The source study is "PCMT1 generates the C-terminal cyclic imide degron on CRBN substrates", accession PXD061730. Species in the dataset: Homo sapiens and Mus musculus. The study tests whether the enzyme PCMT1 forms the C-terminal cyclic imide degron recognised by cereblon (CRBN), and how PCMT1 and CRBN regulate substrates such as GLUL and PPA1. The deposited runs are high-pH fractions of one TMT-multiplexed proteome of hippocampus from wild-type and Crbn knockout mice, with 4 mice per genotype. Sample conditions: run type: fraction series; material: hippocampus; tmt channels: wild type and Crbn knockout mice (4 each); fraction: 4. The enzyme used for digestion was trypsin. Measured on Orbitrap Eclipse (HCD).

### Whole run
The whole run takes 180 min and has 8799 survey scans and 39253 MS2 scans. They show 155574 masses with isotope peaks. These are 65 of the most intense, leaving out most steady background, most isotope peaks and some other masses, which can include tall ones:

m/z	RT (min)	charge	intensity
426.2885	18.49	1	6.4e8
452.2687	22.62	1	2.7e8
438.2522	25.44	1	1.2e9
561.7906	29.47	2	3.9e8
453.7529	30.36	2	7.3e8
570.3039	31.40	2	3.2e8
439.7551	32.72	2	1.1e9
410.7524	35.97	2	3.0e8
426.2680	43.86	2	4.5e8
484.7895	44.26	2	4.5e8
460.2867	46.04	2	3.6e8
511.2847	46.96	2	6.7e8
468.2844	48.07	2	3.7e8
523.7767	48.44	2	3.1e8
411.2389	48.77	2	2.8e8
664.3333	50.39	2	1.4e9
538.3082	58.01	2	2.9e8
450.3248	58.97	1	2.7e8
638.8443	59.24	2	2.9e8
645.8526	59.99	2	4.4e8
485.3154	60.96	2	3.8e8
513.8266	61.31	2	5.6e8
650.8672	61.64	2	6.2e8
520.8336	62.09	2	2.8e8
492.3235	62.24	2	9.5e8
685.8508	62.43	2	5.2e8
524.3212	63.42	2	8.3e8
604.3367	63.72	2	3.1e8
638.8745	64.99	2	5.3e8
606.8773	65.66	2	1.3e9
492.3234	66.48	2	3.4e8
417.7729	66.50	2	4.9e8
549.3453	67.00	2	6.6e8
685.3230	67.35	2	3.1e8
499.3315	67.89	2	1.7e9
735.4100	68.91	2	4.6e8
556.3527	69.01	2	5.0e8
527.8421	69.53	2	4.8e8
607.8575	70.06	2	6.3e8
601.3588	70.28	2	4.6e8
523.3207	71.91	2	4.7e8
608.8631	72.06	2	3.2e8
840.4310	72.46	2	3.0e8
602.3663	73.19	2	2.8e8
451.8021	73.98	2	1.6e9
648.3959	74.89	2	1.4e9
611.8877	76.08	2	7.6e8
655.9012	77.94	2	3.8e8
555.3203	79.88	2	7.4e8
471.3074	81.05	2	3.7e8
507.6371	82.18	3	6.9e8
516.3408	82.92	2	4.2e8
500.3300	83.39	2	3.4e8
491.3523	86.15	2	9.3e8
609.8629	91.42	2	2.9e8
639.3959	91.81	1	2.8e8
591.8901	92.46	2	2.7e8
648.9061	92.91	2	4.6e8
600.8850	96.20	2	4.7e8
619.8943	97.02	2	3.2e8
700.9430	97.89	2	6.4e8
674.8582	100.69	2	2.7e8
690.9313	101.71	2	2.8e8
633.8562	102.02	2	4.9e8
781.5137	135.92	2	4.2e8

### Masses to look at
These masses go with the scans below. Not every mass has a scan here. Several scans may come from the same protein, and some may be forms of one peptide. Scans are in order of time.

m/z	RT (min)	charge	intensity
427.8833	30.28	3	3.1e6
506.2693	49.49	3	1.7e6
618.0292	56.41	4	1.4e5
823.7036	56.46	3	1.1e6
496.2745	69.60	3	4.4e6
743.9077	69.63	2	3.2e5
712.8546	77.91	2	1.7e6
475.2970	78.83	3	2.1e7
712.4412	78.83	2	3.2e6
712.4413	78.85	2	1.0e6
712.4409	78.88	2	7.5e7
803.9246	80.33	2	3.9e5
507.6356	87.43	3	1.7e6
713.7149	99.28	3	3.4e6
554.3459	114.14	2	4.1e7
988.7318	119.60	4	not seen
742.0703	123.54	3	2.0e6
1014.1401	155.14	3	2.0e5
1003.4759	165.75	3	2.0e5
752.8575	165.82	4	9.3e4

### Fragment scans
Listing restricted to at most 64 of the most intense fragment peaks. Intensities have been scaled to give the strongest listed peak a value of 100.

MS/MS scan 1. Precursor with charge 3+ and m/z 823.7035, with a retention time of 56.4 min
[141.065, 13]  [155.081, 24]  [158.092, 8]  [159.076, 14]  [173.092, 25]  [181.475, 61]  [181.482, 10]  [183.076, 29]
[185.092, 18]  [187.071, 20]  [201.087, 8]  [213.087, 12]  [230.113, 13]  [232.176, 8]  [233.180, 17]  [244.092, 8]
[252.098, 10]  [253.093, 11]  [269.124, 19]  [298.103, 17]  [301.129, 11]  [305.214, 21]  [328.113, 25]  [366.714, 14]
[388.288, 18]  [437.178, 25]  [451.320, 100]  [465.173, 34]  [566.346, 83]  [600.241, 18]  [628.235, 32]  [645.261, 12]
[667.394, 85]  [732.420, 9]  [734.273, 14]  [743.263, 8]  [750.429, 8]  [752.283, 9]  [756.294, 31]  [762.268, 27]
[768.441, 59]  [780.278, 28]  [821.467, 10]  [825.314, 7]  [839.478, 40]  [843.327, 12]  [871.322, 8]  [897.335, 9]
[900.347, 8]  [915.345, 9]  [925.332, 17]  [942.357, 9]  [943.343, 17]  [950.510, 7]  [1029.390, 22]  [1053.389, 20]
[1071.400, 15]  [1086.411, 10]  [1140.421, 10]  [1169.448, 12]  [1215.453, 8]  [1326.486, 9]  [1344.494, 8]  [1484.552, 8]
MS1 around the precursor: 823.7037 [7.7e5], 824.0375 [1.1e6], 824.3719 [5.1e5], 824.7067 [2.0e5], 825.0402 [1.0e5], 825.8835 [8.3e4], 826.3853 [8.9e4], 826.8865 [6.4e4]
Fragment annotation:
- y1 +K[TMTpro], 451.32
- y2 +D, 566.35
- y3 +T, 667.39
- y4 +T, 768.44
- y5 +A, 839.48
- b2 +EA, 201.09
- b7, 780.28
- b8 +Y, 943.34
- b9 +Q, 1071.40
- b11 +SG, 1215.45
- b12 +E, 1344.49
- y4-H2O, 750.43
- y5-H2O, 821.47
- y6-NH3, 950.51
- b2-H2O, 183.08
- b3-H2O, 298.10
- b7-H2O, 762.27
- b8-H2O, 925.33
- b9-H2O, 1053.39
- b10-H2O, 1140.42
- b12-H2O, 1326.49
- b14-H2O, 1484.55
- a2, 173.09
- a7, 752.28
- a8, 915.35
- int GT-H2O, 141.07
- int GT, 159.08
- int DP-CO, 185.09
- int AD, 187.07
- int DP, 213.09
- int TQ, 230.11
- int GEG, 244.09
- int DH, 253.09
- int HY, 301.13
- int DPD, 328.11
- int PDDH, 465.17
- int PDDHY, 628.24
- int PDDHYQ, 756.29
- tag ion, 305.21
Matches:
* EADPDDHYQSGEGTQATTDK[TMTpro]: firm

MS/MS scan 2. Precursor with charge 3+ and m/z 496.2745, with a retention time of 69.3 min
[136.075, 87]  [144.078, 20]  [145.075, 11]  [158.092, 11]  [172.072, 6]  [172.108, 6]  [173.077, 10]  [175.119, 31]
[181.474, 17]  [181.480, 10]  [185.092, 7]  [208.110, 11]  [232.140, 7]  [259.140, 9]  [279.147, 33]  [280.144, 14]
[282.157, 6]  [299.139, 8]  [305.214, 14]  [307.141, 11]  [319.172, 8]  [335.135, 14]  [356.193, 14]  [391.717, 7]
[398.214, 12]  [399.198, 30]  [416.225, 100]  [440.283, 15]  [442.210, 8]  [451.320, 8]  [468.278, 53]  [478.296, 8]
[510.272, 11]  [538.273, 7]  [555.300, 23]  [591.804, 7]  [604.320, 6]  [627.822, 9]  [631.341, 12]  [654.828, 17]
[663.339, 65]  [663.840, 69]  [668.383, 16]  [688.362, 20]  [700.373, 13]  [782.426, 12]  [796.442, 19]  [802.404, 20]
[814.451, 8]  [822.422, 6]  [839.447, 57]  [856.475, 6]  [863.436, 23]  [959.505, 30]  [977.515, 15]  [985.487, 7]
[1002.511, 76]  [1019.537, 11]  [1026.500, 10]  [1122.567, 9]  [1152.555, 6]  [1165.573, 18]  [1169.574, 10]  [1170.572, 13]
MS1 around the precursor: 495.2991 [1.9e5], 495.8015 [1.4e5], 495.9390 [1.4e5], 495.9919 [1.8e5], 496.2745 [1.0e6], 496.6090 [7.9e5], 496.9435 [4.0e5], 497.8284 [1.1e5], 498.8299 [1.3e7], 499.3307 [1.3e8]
Fragment annotation:
- y1 +R, 175.12
- y2 +G, 232.14
- y3 +S, 319.17
- y4 +P, 416.23
- y8, 856.48
- y9 +Y, 1019.54
- y9²⁺, 510.27
- b1 +[TMTpro]-Y, 468.28
- b2 +Y, 631.34
- b3 +G, 688.36
- b4 +N, 802.40
- y1-NH3, 158.09
- y4-H2O, 398.21
- y4-NH3, 399.20
- y5-NH3, 555.30
- y6-NH3, 668.38
- y7-NH3, 782.43
- y7-NH3²⁺, 391.72
- y8-NH3, 839.45
- y9-NH3, 1002.51
- a1, 440.28
- int GN-CO, 144.08
- int GN, 172.07
- int PS, 185.09
- int YGN, 335.14
- immonium Y, 136.08
- tag ion, 305.21
Matches:
* [TMTpro]-YYGNIRPSGR: firm

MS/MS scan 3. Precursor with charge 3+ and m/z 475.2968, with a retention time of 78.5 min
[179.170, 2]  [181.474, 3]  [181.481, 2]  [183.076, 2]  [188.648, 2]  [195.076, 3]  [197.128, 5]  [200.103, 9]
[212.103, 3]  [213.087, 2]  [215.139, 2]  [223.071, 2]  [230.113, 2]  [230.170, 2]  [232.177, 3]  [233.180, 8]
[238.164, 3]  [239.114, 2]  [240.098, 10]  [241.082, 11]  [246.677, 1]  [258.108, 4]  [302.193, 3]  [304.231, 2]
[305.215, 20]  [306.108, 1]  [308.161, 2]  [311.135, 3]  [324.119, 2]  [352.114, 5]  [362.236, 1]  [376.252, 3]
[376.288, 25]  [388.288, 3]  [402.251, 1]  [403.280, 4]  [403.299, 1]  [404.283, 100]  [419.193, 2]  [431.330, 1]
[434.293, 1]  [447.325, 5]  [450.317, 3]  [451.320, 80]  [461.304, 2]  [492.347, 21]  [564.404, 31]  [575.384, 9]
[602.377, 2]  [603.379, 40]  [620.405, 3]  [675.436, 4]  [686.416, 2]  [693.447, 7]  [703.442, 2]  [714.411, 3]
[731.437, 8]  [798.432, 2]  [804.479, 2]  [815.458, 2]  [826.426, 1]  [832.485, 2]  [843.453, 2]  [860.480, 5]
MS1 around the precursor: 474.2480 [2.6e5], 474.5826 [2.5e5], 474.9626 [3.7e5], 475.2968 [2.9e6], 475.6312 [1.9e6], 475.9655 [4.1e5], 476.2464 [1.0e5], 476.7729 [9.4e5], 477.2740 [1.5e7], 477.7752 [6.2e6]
Fragment annotation:
- y1 +K[TMTpro], 451.32
- y2 +I, 564.40
- y3 +E, 693.45
- b1 +[TMTpro]-V, 404.28
- b3 +AQ, 603.38
- b4 +Q, 731.44
- b5 +E, 860.48
- y1-NH3, 434.29
- y3-H2O, 675.44
- y4-NH3, 804.48
- y4-H2O²⁺, 402.25
- b4-NH3, 714.41
- b5-NH3, 843.45
- a1, 376.29
- a2, 447.33
- a3, 575.38
- a4, 703.44
- a5, 832.49
- int AQ, 200.10
- int QE-CO, 230.11
- int QE-H2O, 240.10
- int QE, 258.11
- tag ion, 305.22
Matches:
* [TMTpro]-VAQQEIK[TMTpro]: firm

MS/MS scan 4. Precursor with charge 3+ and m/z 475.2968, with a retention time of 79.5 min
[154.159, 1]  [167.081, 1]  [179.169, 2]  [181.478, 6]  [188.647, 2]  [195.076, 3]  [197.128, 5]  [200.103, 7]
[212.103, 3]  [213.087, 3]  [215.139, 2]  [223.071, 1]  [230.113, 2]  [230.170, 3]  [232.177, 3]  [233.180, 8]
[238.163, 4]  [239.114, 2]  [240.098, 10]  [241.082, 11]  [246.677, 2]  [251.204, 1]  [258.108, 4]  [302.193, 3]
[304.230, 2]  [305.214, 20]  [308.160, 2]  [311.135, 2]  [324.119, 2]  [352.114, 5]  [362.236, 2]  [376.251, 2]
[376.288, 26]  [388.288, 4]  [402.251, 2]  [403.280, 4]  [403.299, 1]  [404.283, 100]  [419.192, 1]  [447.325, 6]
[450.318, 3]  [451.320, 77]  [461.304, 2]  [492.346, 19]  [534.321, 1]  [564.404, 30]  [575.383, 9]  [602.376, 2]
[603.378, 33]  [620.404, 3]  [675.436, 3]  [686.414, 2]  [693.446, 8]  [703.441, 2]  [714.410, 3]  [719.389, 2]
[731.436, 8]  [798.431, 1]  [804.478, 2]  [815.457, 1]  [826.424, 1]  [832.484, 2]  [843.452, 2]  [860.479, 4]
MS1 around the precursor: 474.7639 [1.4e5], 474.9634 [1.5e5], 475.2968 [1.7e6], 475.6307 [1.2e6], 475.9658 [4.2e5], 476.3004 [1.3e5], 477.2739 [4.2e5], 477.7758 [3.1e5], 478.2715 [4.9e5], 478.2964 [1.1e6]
The same precursor as scan 3. Shared peaks include scan 3's b1, b3, b4, b5, y1, y2 and y3.
Fragment annotation:
- y1 +K[TMTpro], 451.32
- y2 +I, 564.40
- y3 +E, 693.45
- b1 +[TMTpro]-V, 404.28
- b3 +AQ, 603.38
- b4 +Q, 731.44
- b5 +E, 860.48
- y3-H2O, 675.44
- y4-NH3, 804.48
- y4-H2O²⁺, 402.25
- b4-NH3, 714.41
- b5-NH3, 843.45
- a1, 376.29
- a2, 447.33
- a3, 575.38
- a4, 703.44
- a5, 832.48
- int AQ, 200.10
- int QE-CO, 230.11
- int QE-H2O, 240.10
- int QE, 258.11
- tag ion, 305.21
Matches:
* [TMTpro]-VAQQEIK[TMTpro]: firm

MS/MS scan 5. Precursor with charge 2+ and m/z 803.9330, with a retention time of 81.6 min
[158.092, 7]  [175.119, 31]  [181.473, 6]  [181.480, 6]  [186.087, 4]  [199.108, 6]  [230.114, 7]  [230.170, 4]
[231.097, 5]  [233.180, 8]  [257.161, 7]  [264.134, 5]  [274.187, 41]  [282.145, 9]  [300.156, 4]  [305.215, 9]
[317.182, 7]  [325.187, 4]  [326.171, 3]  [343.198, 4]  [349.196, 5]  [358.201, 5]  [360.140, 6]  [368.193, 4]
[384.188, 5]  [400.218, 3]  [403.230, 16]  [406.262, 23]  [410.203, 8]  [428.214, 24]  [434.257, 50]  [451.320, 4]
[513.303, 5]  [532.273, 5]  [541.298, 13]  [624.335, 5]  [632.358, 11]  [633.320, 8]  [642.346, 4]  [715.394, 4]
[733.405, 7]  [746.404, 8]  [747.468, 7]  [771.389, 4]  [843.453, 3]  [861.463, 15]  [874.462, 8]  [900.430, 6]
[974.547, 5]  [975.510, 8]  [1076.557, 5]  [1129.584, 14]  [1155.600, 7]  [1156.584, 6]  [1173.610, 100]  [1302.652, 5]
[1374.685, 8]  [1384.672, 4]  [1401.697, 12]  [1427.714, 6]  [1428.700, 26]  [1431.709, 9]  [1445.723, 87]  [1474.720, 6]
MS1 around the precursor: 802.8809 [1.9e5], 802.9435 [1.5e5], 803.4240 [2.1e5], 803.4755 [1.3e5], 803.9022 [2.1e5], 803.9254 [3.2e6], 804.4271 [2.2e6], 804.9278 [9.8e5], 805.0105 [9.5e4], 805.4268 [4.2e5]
Fragment annotation:
- y1 +R, 175.12
- y2 +V, 274.19
- y3 +E, 403.23
- y4 +E, 532.27
- y5 +T, 633.32
- y6 +I, 746.40
- y7 +Q, 874.46
- y8 +T, 975.51
- y9 +T, 1076.56
- y10 +P, 1173.61
- b1 +[TMTpro]-E, 434.26
- b3 +PT, 632.36
- b4 +T, 733.41
- b5 +Q, 861.46
- b6 +I, 974.55
- y1-NH3, 158.09
- y2-NH3, 257.16
- y10-H2O, 1155.60
- y10-NH3, 1156.58
- b2-H2O, 513.30
- b4-H2O, 715.39
- b5-H2O, 843.45
- a1, 406.26
- int PT, 199.11
- int TQ, 230.11
- int TE, 231.10
- int PTT-H2O, 282.15
- int PTT, 300.16
- int TQI-H2O, 325.19
- int TQI, 343.20
- int TEE, 360.14
- int PTTQ, 428.21
- int PTTQI, 541.30
- int PTTQIT, 642.35
- tag ion, 305.22
Matches:
* [TMTpro]-EPTTQITEEVR: firm

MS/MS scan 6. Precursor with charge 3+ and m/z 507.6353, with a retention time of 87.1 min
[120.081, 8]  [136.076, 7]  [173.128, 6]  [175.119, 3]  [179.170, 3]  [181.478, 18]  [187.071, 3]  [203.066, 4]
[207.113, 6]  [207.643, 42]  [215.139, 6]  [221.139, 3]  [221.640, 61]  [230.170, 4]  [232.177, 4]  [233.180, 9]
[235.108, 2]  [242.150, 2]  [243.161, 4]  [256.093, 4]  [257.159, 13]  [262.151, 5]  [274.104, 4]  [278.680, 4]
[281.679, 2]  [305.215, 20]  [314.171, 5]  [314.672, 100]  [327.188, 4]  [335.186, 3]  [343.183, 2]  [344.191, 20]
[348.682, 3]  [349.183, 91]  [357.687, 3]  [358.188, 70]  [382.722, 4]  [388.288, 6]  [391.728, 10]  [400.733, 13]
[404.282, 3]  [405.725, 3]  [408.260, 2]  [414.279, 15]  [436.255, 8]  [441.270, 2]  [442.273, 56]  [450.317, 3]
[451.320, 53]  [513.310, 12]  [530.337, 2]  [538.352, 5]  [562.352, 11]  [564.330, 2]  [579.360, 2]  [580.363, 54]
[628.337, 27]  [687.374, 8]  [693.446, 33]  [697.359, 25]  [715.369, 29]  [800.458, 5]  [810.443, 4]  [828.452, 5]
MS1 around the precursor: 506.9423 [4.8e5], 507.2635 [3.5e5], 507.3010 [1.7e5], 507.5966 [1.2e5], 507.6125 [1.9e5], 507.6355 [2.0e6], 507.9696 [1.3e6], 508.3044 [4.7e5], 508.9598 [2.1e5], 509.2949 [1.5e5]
Fragment annotation:
- y1 +K[TMTpro], 451.32
- y2 +E, 580.36
- y3 +L, 693.45
- b1 +[TMTpro]-H, 442.27
- b1²⁺, 221.64
- b2 +A, 513.31
- b2²⁺, 257.16
- b3 +D, 628.34
- b3²⁺, 314.67
- b4 +S, 715.37
- b4²⁺, 358.19
- b5 +I, 828.45
- y2-H2O, 562.35
- y2-H2O²⁺, 281.68
- b4-H2O, 697.36
- b4-H2O²⁺, 349.18
- b5-H2O, 810.44
- b5-H2O²⁺, 405.73
- a1, 414.28
- a4, 687.37
- a5, 800.46
- int AD, 187.07
- int DS, 203.07
- int ADS-H2O, 256.09
- int ADS, 274.10
- tag ion, 305.22
Matches:
* [TMTpro]-HADSILEK[TMTpro]: firm

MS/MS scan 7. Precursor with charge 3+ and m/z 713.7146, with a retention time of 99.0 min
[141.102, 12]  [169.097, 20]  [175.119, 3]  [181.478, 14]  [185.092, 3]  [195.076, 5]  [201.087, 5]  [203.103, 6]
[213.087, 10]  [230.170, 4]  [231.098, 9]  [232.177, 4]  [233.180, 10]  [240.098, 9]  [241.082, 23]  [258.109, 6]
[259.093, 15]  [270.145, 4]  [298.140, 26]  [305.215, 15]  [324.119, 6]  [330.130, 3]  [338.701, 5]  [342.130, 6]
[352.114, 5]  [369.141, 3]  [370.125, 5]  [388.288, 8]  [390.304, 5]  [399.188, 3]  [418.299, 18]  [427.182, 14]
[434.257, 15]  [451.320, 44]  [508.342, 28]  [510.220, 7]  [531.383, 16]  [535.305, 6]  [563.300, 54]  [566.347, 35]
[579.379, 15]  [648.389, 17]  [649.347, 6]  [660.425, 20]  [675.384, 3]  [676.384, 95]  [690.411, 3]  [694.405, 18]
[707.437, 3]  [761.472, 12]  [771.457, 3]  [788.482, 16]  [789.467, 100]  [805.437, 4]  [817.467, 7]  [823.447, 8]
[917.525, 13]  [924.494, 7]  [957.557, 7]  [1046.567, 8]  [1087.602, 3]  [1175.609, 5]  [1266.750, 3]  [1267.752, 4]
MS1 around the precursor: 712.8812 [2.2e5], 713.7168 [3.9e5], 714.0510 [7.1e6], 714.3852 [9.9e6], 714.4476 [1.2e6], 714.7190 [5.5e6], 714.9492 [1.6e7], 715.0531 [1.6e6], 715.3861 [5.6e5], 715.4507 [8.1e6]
Fragment annotation:
- y1 +K[TMTpro], 451.32
- y2 +D, 566.35
- y3 +Q, 694.41
- y4 +E, 823.45
- y5 +T, 924.49
- b1 +[TMTpro]-E, 434.26
- b2 +E, 563.30
- b3 +L, 676.38
- b4 +L, 789.47
- b6 +PA, 957.56
- y3-H2O²⁺, 338.70
- y4-H2O, 805.44
- b4-H2O, 771.46
- a2, 535.31
- a3, 648.39
- a4, 761.47
- int PA-CO, 141.10
- int PA, 169.10
- int AE, 201.09
- int ET-CO, 203.10
- int ET-H2O, 213.09
- int ET, 231.10
- int EQ-H2O, 240.10
- int EE-H2O, 241.08
- int EQ, 258.11
- int EE, 259.09
- int PAE, 298.14
- int AEE, 330.13
- int PAEE, 427.18
- tag ion, 305.22
Matches:
* [TMTpro]-EELLPAEETEQDK[TMTpro]: firm

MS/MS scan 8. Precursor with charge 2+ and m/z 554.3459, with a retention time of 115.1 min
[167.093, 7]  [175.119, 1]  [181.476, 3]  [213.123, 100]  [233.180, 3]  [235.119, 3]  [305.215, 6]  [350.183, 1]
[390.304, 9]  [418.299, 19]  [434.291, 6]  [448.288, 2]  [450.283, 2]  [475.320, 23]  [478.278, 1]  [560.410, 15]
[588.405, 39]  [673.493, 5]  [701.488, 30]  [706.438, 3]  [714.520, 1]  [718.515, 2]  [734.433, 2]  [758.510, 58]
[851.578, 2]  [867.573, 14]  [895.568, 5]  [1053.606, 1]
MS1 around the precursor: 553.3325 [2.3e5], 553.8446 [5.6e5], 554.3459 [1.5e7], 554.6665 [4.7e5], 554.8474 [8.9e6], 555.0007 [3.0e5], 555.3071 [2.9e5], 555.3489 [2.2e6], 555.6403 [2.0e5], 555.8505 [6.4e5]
Fragment annotation:
- y2 +PP, 213.12
- y3 +H, 350.18
- b1 +[TMTpro]-I, 418.30
- b2 +G, 475.32
- b3 +L, 588.41
- b4 +L, 701.49
- b5 +G, 758.51
- b6 +H, 895.57
- b6²⁺, 448.29
- a1, 390.30
- a3, 560.41
- a4, 673.49
- a6, 867.57
- int HP, 235.12
- tag ion, 305.22
Matches:
* [TMTpro]-IGLLGHPP: firm

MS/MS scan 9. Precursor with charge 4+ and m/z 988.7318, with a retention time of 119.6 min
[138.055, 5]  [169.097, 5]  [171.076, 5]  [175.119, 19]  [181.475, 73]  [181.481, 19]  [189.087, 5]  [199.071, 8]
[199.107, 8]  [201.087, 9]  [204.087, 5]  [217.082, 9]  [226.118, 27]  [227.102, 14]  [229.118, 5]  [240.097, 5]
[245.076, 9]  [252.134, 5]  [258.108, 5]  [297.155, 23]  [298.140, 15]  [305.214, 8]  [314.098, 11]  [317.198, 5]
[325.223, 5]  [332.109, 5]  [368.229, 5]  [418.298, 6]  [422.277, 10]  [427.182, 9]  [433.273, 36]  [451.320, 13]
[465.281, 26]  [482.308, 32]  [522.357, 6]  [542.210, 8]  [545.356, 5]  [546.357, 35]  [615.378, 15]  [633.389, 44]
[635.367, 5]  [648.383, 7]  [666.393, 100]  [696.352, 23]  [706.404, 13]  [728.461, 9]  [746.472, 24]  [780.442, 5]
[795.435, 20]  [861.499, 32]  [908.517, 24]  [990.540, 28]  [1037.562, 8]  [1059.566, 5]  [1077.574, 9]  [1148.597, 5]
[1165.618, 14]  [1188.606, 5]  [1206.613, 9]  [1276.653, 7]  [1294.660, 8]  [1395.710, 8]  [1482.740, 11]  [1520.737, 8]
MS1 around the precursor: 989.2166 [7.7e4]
Fragment annotation:
- y1 +R, 175.12
- y4 +PPL, 482.31
- y6 +PS, 666.39
- y7 +E, 795.44
- y8 +L, 908.52
- y9 +E, 1037.56
- y10 +Q, 1165.62
- y11 +E, 1294.66
- y12 +T, 1395.71
- y13 +S, 1482.74
- b1 +[TMTpro]-Q, 433.27
- b2 +I, 546.36
- b3 +S, 633.39
- b4 +I, 746.47
- b5 +D, 861.50
- b6 +E, 990.54
- b7 +S, 1077.57
- b8 +E, 1206.61
- b11 +NAE, 1520.74
- y3-NH3, 368.23
- y4-NH3, 465.28
- y6-H2O, 648.38
- y10-NH3, 1148.60
- y11-H2O, 1276.65
- b3-H2O, 615.38
- b4-H2O, 728.46
- b7-H2O, 1059.57
- b8-H2O, 1188.61
- int AP, 169.10
- int ST-H2O, 171.08
- int ST, 189.09
- int ES-H2O, 199.07
- int PE-CO, 199.11
- int AE, 201.09
- int ES, 217.08
- int PQ, 226.12
- int PE, 227.10
- int ID, 229.12
- int EQ-H2O, 240.10
- int DE, 245.08
- int EQ, 258.11
- int PQA, 297.16
- int APE, 298.14
- int DES-H2O, 314.10
- int DES, 332.11
- int PEAE, 427.18
- tag ion, 305.21
Matches:
* [TMTpro]-QISIDESENAELPQAPEAENSTEQELEPSPPLR: firm

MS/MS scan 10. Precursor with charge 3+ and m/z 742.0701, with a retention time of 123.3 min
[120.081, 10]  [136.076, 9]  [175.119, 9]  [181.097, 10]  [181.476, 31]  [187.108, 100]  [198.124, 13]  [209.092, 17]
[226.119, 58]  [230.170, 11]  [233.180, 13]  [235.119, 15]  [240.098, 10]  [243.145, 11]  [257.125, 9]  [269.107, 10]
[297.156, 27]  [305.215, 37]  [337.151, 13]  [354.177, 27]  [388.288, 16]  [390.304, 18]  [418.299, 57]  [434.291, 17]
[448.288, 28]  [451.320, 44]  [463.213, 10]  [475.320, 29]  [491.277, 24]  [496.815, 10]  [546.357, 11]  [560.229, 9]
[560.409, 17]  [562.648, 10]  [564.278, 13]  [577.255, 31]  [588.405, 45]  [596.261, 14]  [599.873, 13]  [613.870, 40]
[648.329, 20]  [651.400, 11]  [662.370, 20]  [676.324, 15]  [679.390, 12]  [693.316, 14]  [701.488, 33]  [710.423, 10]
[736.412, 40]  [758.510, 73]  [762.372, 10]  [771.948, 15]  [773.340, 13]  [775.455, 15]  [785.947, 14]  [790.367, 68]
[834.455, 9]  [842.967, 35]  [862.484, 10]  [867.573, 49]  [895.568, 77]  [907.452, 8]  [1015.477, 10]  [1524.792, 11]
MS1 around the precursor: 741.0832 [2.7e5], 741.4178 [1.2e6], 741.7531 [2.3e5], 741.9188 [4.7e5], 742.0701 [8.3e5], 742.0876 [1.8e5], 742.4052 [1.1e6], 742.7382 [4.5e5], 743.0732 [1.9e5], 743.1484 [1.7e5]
Relative to scan 8, the neutral mass is about 1116.51 Da heavier. Shared peaks include scan 8's b1, b2, b3, b4, b5, b6 and b6²⁺.
Fragment annotation:
- y2 +PA, 187.11
- b1 +[TMTpro]-I, 418.30
- b2 +G, 475.32
- b3 +L, 588.41
- b4 +L, 701.49
- b5 +G, 758.51
- b6 +H, 895.57
- b6²⁺, 448.29
- b7²⁺ +P, 496.82
- b9²⁺ +PH, 613.87
- b10²⁺ +M, 679.39
- b11²⁺ +N, 736.41
- b12²⁺ +V, 785.95
- b13²⁺ +N, 842.97
- y3-H2O, 297.16
- b13-NH3²⁺, 834.46
- a1, 390.30
- a3, 560.41
- a6, 867.57
- int PQ-CO, 198.12
- int PQ, 226.12
- int HP, 235.12
- int QQ, 257.13
- int HM, 269.11
- int PQQ, 354.18
- int PPHM, 463.21
- int PPHMN, 577.26
- int PPHMNV, 676.32
- int PHMNVN, 693.32
- tag ion, 305.22
Matches:
* [TMTpro]-IGLLGHPPHMNVNPQQPA: firm

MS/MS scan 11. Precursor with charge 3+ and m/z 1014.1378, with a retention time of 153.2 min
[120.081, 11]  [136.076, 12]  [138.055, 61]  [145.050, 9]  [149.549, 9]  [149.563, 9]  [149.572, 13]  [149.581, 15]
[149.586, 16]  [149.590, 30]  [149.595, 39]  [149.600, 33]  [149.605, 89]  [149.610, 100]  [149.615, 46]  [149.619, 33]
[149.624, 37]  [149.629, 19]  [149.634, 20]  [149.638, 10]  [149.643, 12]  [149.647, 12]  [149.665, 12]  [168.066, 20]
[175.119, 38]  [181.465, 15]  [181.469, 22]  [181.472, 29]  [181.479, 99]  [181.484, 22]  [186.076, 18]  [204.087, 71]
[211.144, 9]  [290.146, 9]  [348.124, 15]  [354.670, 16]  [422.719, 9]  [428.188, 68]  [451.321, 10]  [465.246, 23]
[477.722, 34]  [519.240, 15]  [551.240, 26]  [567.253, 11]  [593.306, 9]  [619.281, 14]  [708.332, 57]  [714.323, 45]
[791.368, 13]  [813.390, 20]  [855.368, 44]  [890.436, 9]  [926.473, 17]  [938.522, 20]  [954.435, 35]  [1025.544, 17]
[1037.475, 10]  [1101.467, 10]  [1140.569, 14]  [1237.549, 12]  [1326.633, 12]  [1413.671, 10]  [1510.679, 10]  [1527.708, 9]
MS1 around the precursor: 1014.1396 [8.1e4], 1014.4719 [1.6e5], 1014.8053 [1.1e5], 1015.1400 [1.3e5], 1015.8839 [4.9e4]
Fragment annotation:
- y1 +R, 175.12
- y2 +D, 290.15
- y4 +YN, 567.25
- y5 +F, 714.32
- y6 +V, 813.39
- y7 +L, 926.47
- y8 +V, 1025.54
- y9 +D, 1140.57
- y11 +GE, 1326.63
- y12 +S, 1413.67
- y13 +N, 1527.71
- b1 +[TMTpro]-C[Carbamidomethyl], 465.25
- b2 +Q, 593.31
- b3 +D, 708.33
- b4 +M[Oxidation], 855.37
- b5 +V, 954.44
- b6 +M[Oxidation], 1101.47
- y13-NH3, 1510.68
- b4-CH4SO, 791.37
- b5-CH4SO, 890.44
- b6-CH4SO, 1037.48
- b8-CH4SO, 1237.55
- int M[Oxidation]AE, 348.12
- immonium F, 120.08
- immonium Y, 136.08
Matches:
* [TMTpro]-C[Carbamidomethyl]QDM[Oxidation]VM[Oxidation]AELVNSGEDVLVFYNDR: firm

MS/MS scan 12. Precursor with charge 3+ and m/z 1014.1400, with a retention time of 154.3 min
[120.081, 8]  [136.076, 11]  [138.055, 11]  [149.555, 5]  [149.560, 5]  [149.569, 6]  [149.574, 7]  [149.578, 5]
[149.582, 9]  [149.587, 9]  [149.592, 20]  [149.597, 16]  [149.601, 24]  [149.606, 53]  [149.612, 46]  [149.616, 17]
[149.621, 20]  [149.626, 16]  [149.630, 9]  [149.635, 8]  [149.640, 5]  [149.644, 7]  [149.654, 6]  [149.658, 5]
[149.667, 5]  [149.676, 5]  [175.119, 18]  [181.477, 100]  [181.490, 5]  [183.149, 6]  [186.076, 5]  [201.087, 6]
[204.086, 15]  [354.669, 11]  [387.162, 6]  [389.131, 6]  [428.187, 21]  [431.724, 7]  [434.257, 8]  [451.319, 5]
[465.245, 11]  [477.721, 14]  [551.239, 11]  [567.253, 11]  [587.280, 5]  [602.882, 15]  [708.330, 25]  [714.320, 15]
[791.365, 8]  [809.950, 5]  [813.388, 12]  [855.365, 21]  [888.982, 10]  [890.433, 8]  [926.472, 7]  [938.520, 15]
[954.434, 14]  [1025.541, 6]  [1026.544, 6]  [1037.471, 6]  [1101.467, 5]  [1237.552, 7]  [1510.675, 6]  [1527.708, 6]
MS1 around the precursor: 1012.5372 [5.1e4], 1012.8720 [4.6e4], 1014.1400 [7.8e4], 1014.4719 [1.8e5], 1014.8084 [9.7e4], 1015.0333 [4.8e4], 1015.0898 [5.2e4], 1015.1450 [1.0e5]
The same precursor as scan 11. The peaks in common include scan 11's b6, y1, y4, y5, y6, y7, y8 and y13.
Fragment annotation:
- y1 +R, 175.12
- y4 +YND, 567.25
- y5 +F, 714.32
- y6 +V, 813.39
- y7 +L, 926.47
- y8 +V, 1025.54
- y13, 1527.71
- b1 +[TMTpro]-C[Carbamidomethyl], 465.25
- b3 +QD, 708.33
- b4 +M[Oxidation], 855.37
- b5 +V, 954.43
- b6 +M[Oxidation], 1101.47
- y3-NH3, 387.16
- y13-NH3, 1510.68
- b4-CH4SO, 791.37
- b5-CH4SO, 890.43
- b6-CH4SO, 1037.47
- b8-CH4SO, 1237.55
- int SGED, 389.13
- immonium F, 120.08
- immonium Y, 136.08
- y8+i, 1026.54
Matches:
* [TMTpro]-C[Carbamidomethyl]QDM[Oxidation]VM[Oxidation]AELVNSGEDVLVFYNDR: firm

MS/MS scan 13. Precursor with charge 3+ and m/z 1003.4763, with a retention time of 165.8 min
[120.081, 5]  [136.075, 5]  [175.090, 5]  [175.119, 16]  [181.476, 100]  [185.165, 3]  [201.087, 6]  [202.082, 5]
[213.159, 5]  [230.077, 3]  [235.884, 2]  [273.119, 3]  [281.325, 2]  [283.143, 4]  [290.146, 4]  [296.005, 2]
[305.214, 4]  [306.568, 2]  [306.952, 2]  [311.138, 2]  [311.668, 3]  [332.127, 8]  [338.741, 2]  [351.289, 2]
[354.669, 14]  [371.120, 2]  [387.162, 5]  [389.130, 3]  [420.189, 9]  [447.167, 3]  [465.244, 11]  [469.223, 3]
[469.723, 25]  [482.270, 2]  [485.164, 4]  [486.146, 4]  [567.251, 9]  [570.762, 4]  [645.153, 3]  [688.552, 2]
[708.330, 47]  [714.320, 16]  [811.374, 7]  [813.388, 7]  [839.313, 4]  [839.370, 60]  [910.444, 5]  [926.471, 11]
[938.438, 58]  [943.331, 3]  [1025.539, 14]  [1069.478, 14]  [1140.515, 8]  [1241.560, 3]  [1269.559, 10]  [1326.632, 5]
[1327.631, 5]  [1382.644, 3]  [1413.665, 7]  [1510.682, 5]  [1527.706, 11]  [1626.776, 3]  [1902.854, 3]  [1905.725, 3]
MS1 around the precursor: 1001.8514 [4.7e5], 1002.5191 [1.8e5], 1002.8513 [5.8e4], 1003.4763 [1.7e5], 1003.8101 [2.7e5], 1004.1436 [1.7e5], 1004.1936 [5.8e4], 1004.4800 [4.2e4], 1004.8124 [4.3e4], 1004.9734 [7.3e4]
Relative to scan 11, this peptide measures about 31.98 Da lighter. The peaks in common include that scan's y4, y5, y6, y7, y8, y11, y12 and y13. Moved by the same mass: that scan's b6 to 1069.48.
Fragment annotation:
- y1 +R, 175.12
- y2 +D, 290.15
- y4 +YN, 567.25
- y5 +F, 714.32
- y6 +V, 813.39
- y7 +L, 926.47
- y8 +V, 1025.54
- y11 +GED, 1326.63
- y12 +S, 1413.67
- y13 +N, 1527.71
- y14 +V, 1626.78
- b1 +[TMTpro]-C[Carbamidomethyl], 465.24
- b3 +QD, 708.33
- b4 +M, 839.37
- b5 +V, 938.44
- b6 +M, 1069.48
- b7 +A, 1140.52
- b8 +E, 1269.56
- b9 +L, 1382.64
- y2-NH3, 273.12
- y3-NH3, 387.16
- y13-NH3, 1510.68
- a4, 811.37
- a5, 910.44
- a8, 1241.56
- int LV-CO, 185.17
- int AE, 201.09
- int NS, 202.08
- int LV, 213.16
- int ND, 230.08
- int FY-CO, 283.14
- int FY, 311.14
- int MAE, 332.13
- int SGED, 389.13
- immonium F, 120.08
- immonium Y, 136.08
- tag ion, 305.21
- y11+i, 1327.63
Matches:
* [TMTpro]-C[Carbamidomethyl]QDMVMAELVNSGEDVLVFYNDR: firm

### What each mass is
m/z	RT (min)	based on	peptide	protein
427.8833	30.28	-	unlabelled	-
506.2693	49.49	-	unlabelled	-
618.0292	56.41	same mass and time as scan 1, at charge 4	EADPDDHYQSGEGTQATTDK[TMTpro]	Itpr1
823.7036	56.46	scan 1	EADPDDHYQSGEGTQATTDK[TMTpro]	Itpr1
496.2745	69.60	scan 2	[TMTpro]-YYGNIRPSGR	Itpr1
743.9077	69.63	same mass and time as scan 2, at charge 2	[TMTpro]-YYGNIRPSGR	Itpr1
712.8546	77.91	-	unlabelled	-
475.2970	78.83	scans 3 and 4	[TMTpro]-VAQQEIK[TMTpro]	Itpr1
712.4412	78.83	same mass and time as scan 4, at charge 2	[TMTpro]-VAQQEIK[TMTpro]	Itpr1
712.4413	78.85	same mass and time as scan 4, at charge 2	[TMTpro]-VAQQEIK[TMTpro]	Itpr1
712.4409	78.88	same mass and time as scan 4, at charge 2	[TMTpro]-VAQQEIK[TMTpro]	Itpr1
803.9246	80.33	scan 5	[TMTpro]-EPTTQITEEVR	Itpr1
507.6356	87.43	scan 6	[TMTpro]-HADSILEK[TMTpro]	Itpr1
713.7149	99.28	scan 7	[TMTpro]-EELLPAEETEQDK[TMTpro]	Itpr1
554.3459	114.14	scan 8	[TMTpro]-IGLLGHPP	Itpr1
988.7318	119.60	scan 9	[TMTpro]-QISIDESENAELPQAPEAENSTEQELEPSPPLR	Itpr1
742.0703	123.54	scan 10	[TMTpro]-IGLLGHPPHMNVNPQQPA	Itpr1
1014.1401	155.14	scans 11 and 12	[TMTpro]-C[Carbamidomethyl]QDM[Oxidation]VM[Oxidation]AELVNSGEDVLVFYNDR	Itpr1
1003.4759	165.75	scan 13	[TMTpro]-C[Carbamidomethyl]QDMVMAELVNSGEDVLVFYNDR	Itpr1
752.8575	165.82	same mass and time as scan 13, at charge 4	[TMTpro]-C[Carbamidomethyl]QDMVMAELVNSGEDVLVFYNDR	Itpr1

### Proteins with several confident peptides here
- Scans 1, 2, 3, 4, 5, 6, 7, 8, 9, 10, 11, 12 and 13: 10 peptides of Inositol 1,4,5-trisphosphate-gated calcium channel ITPR1 (Itpr1, P11881). These scans cover residues 1326-1348, 1469-1476, 1692-1724, 1743-1752, 1865-1871, 1902-1912, 1932-1951, 2511-2523 and 2732-2749 of its 2749 residues.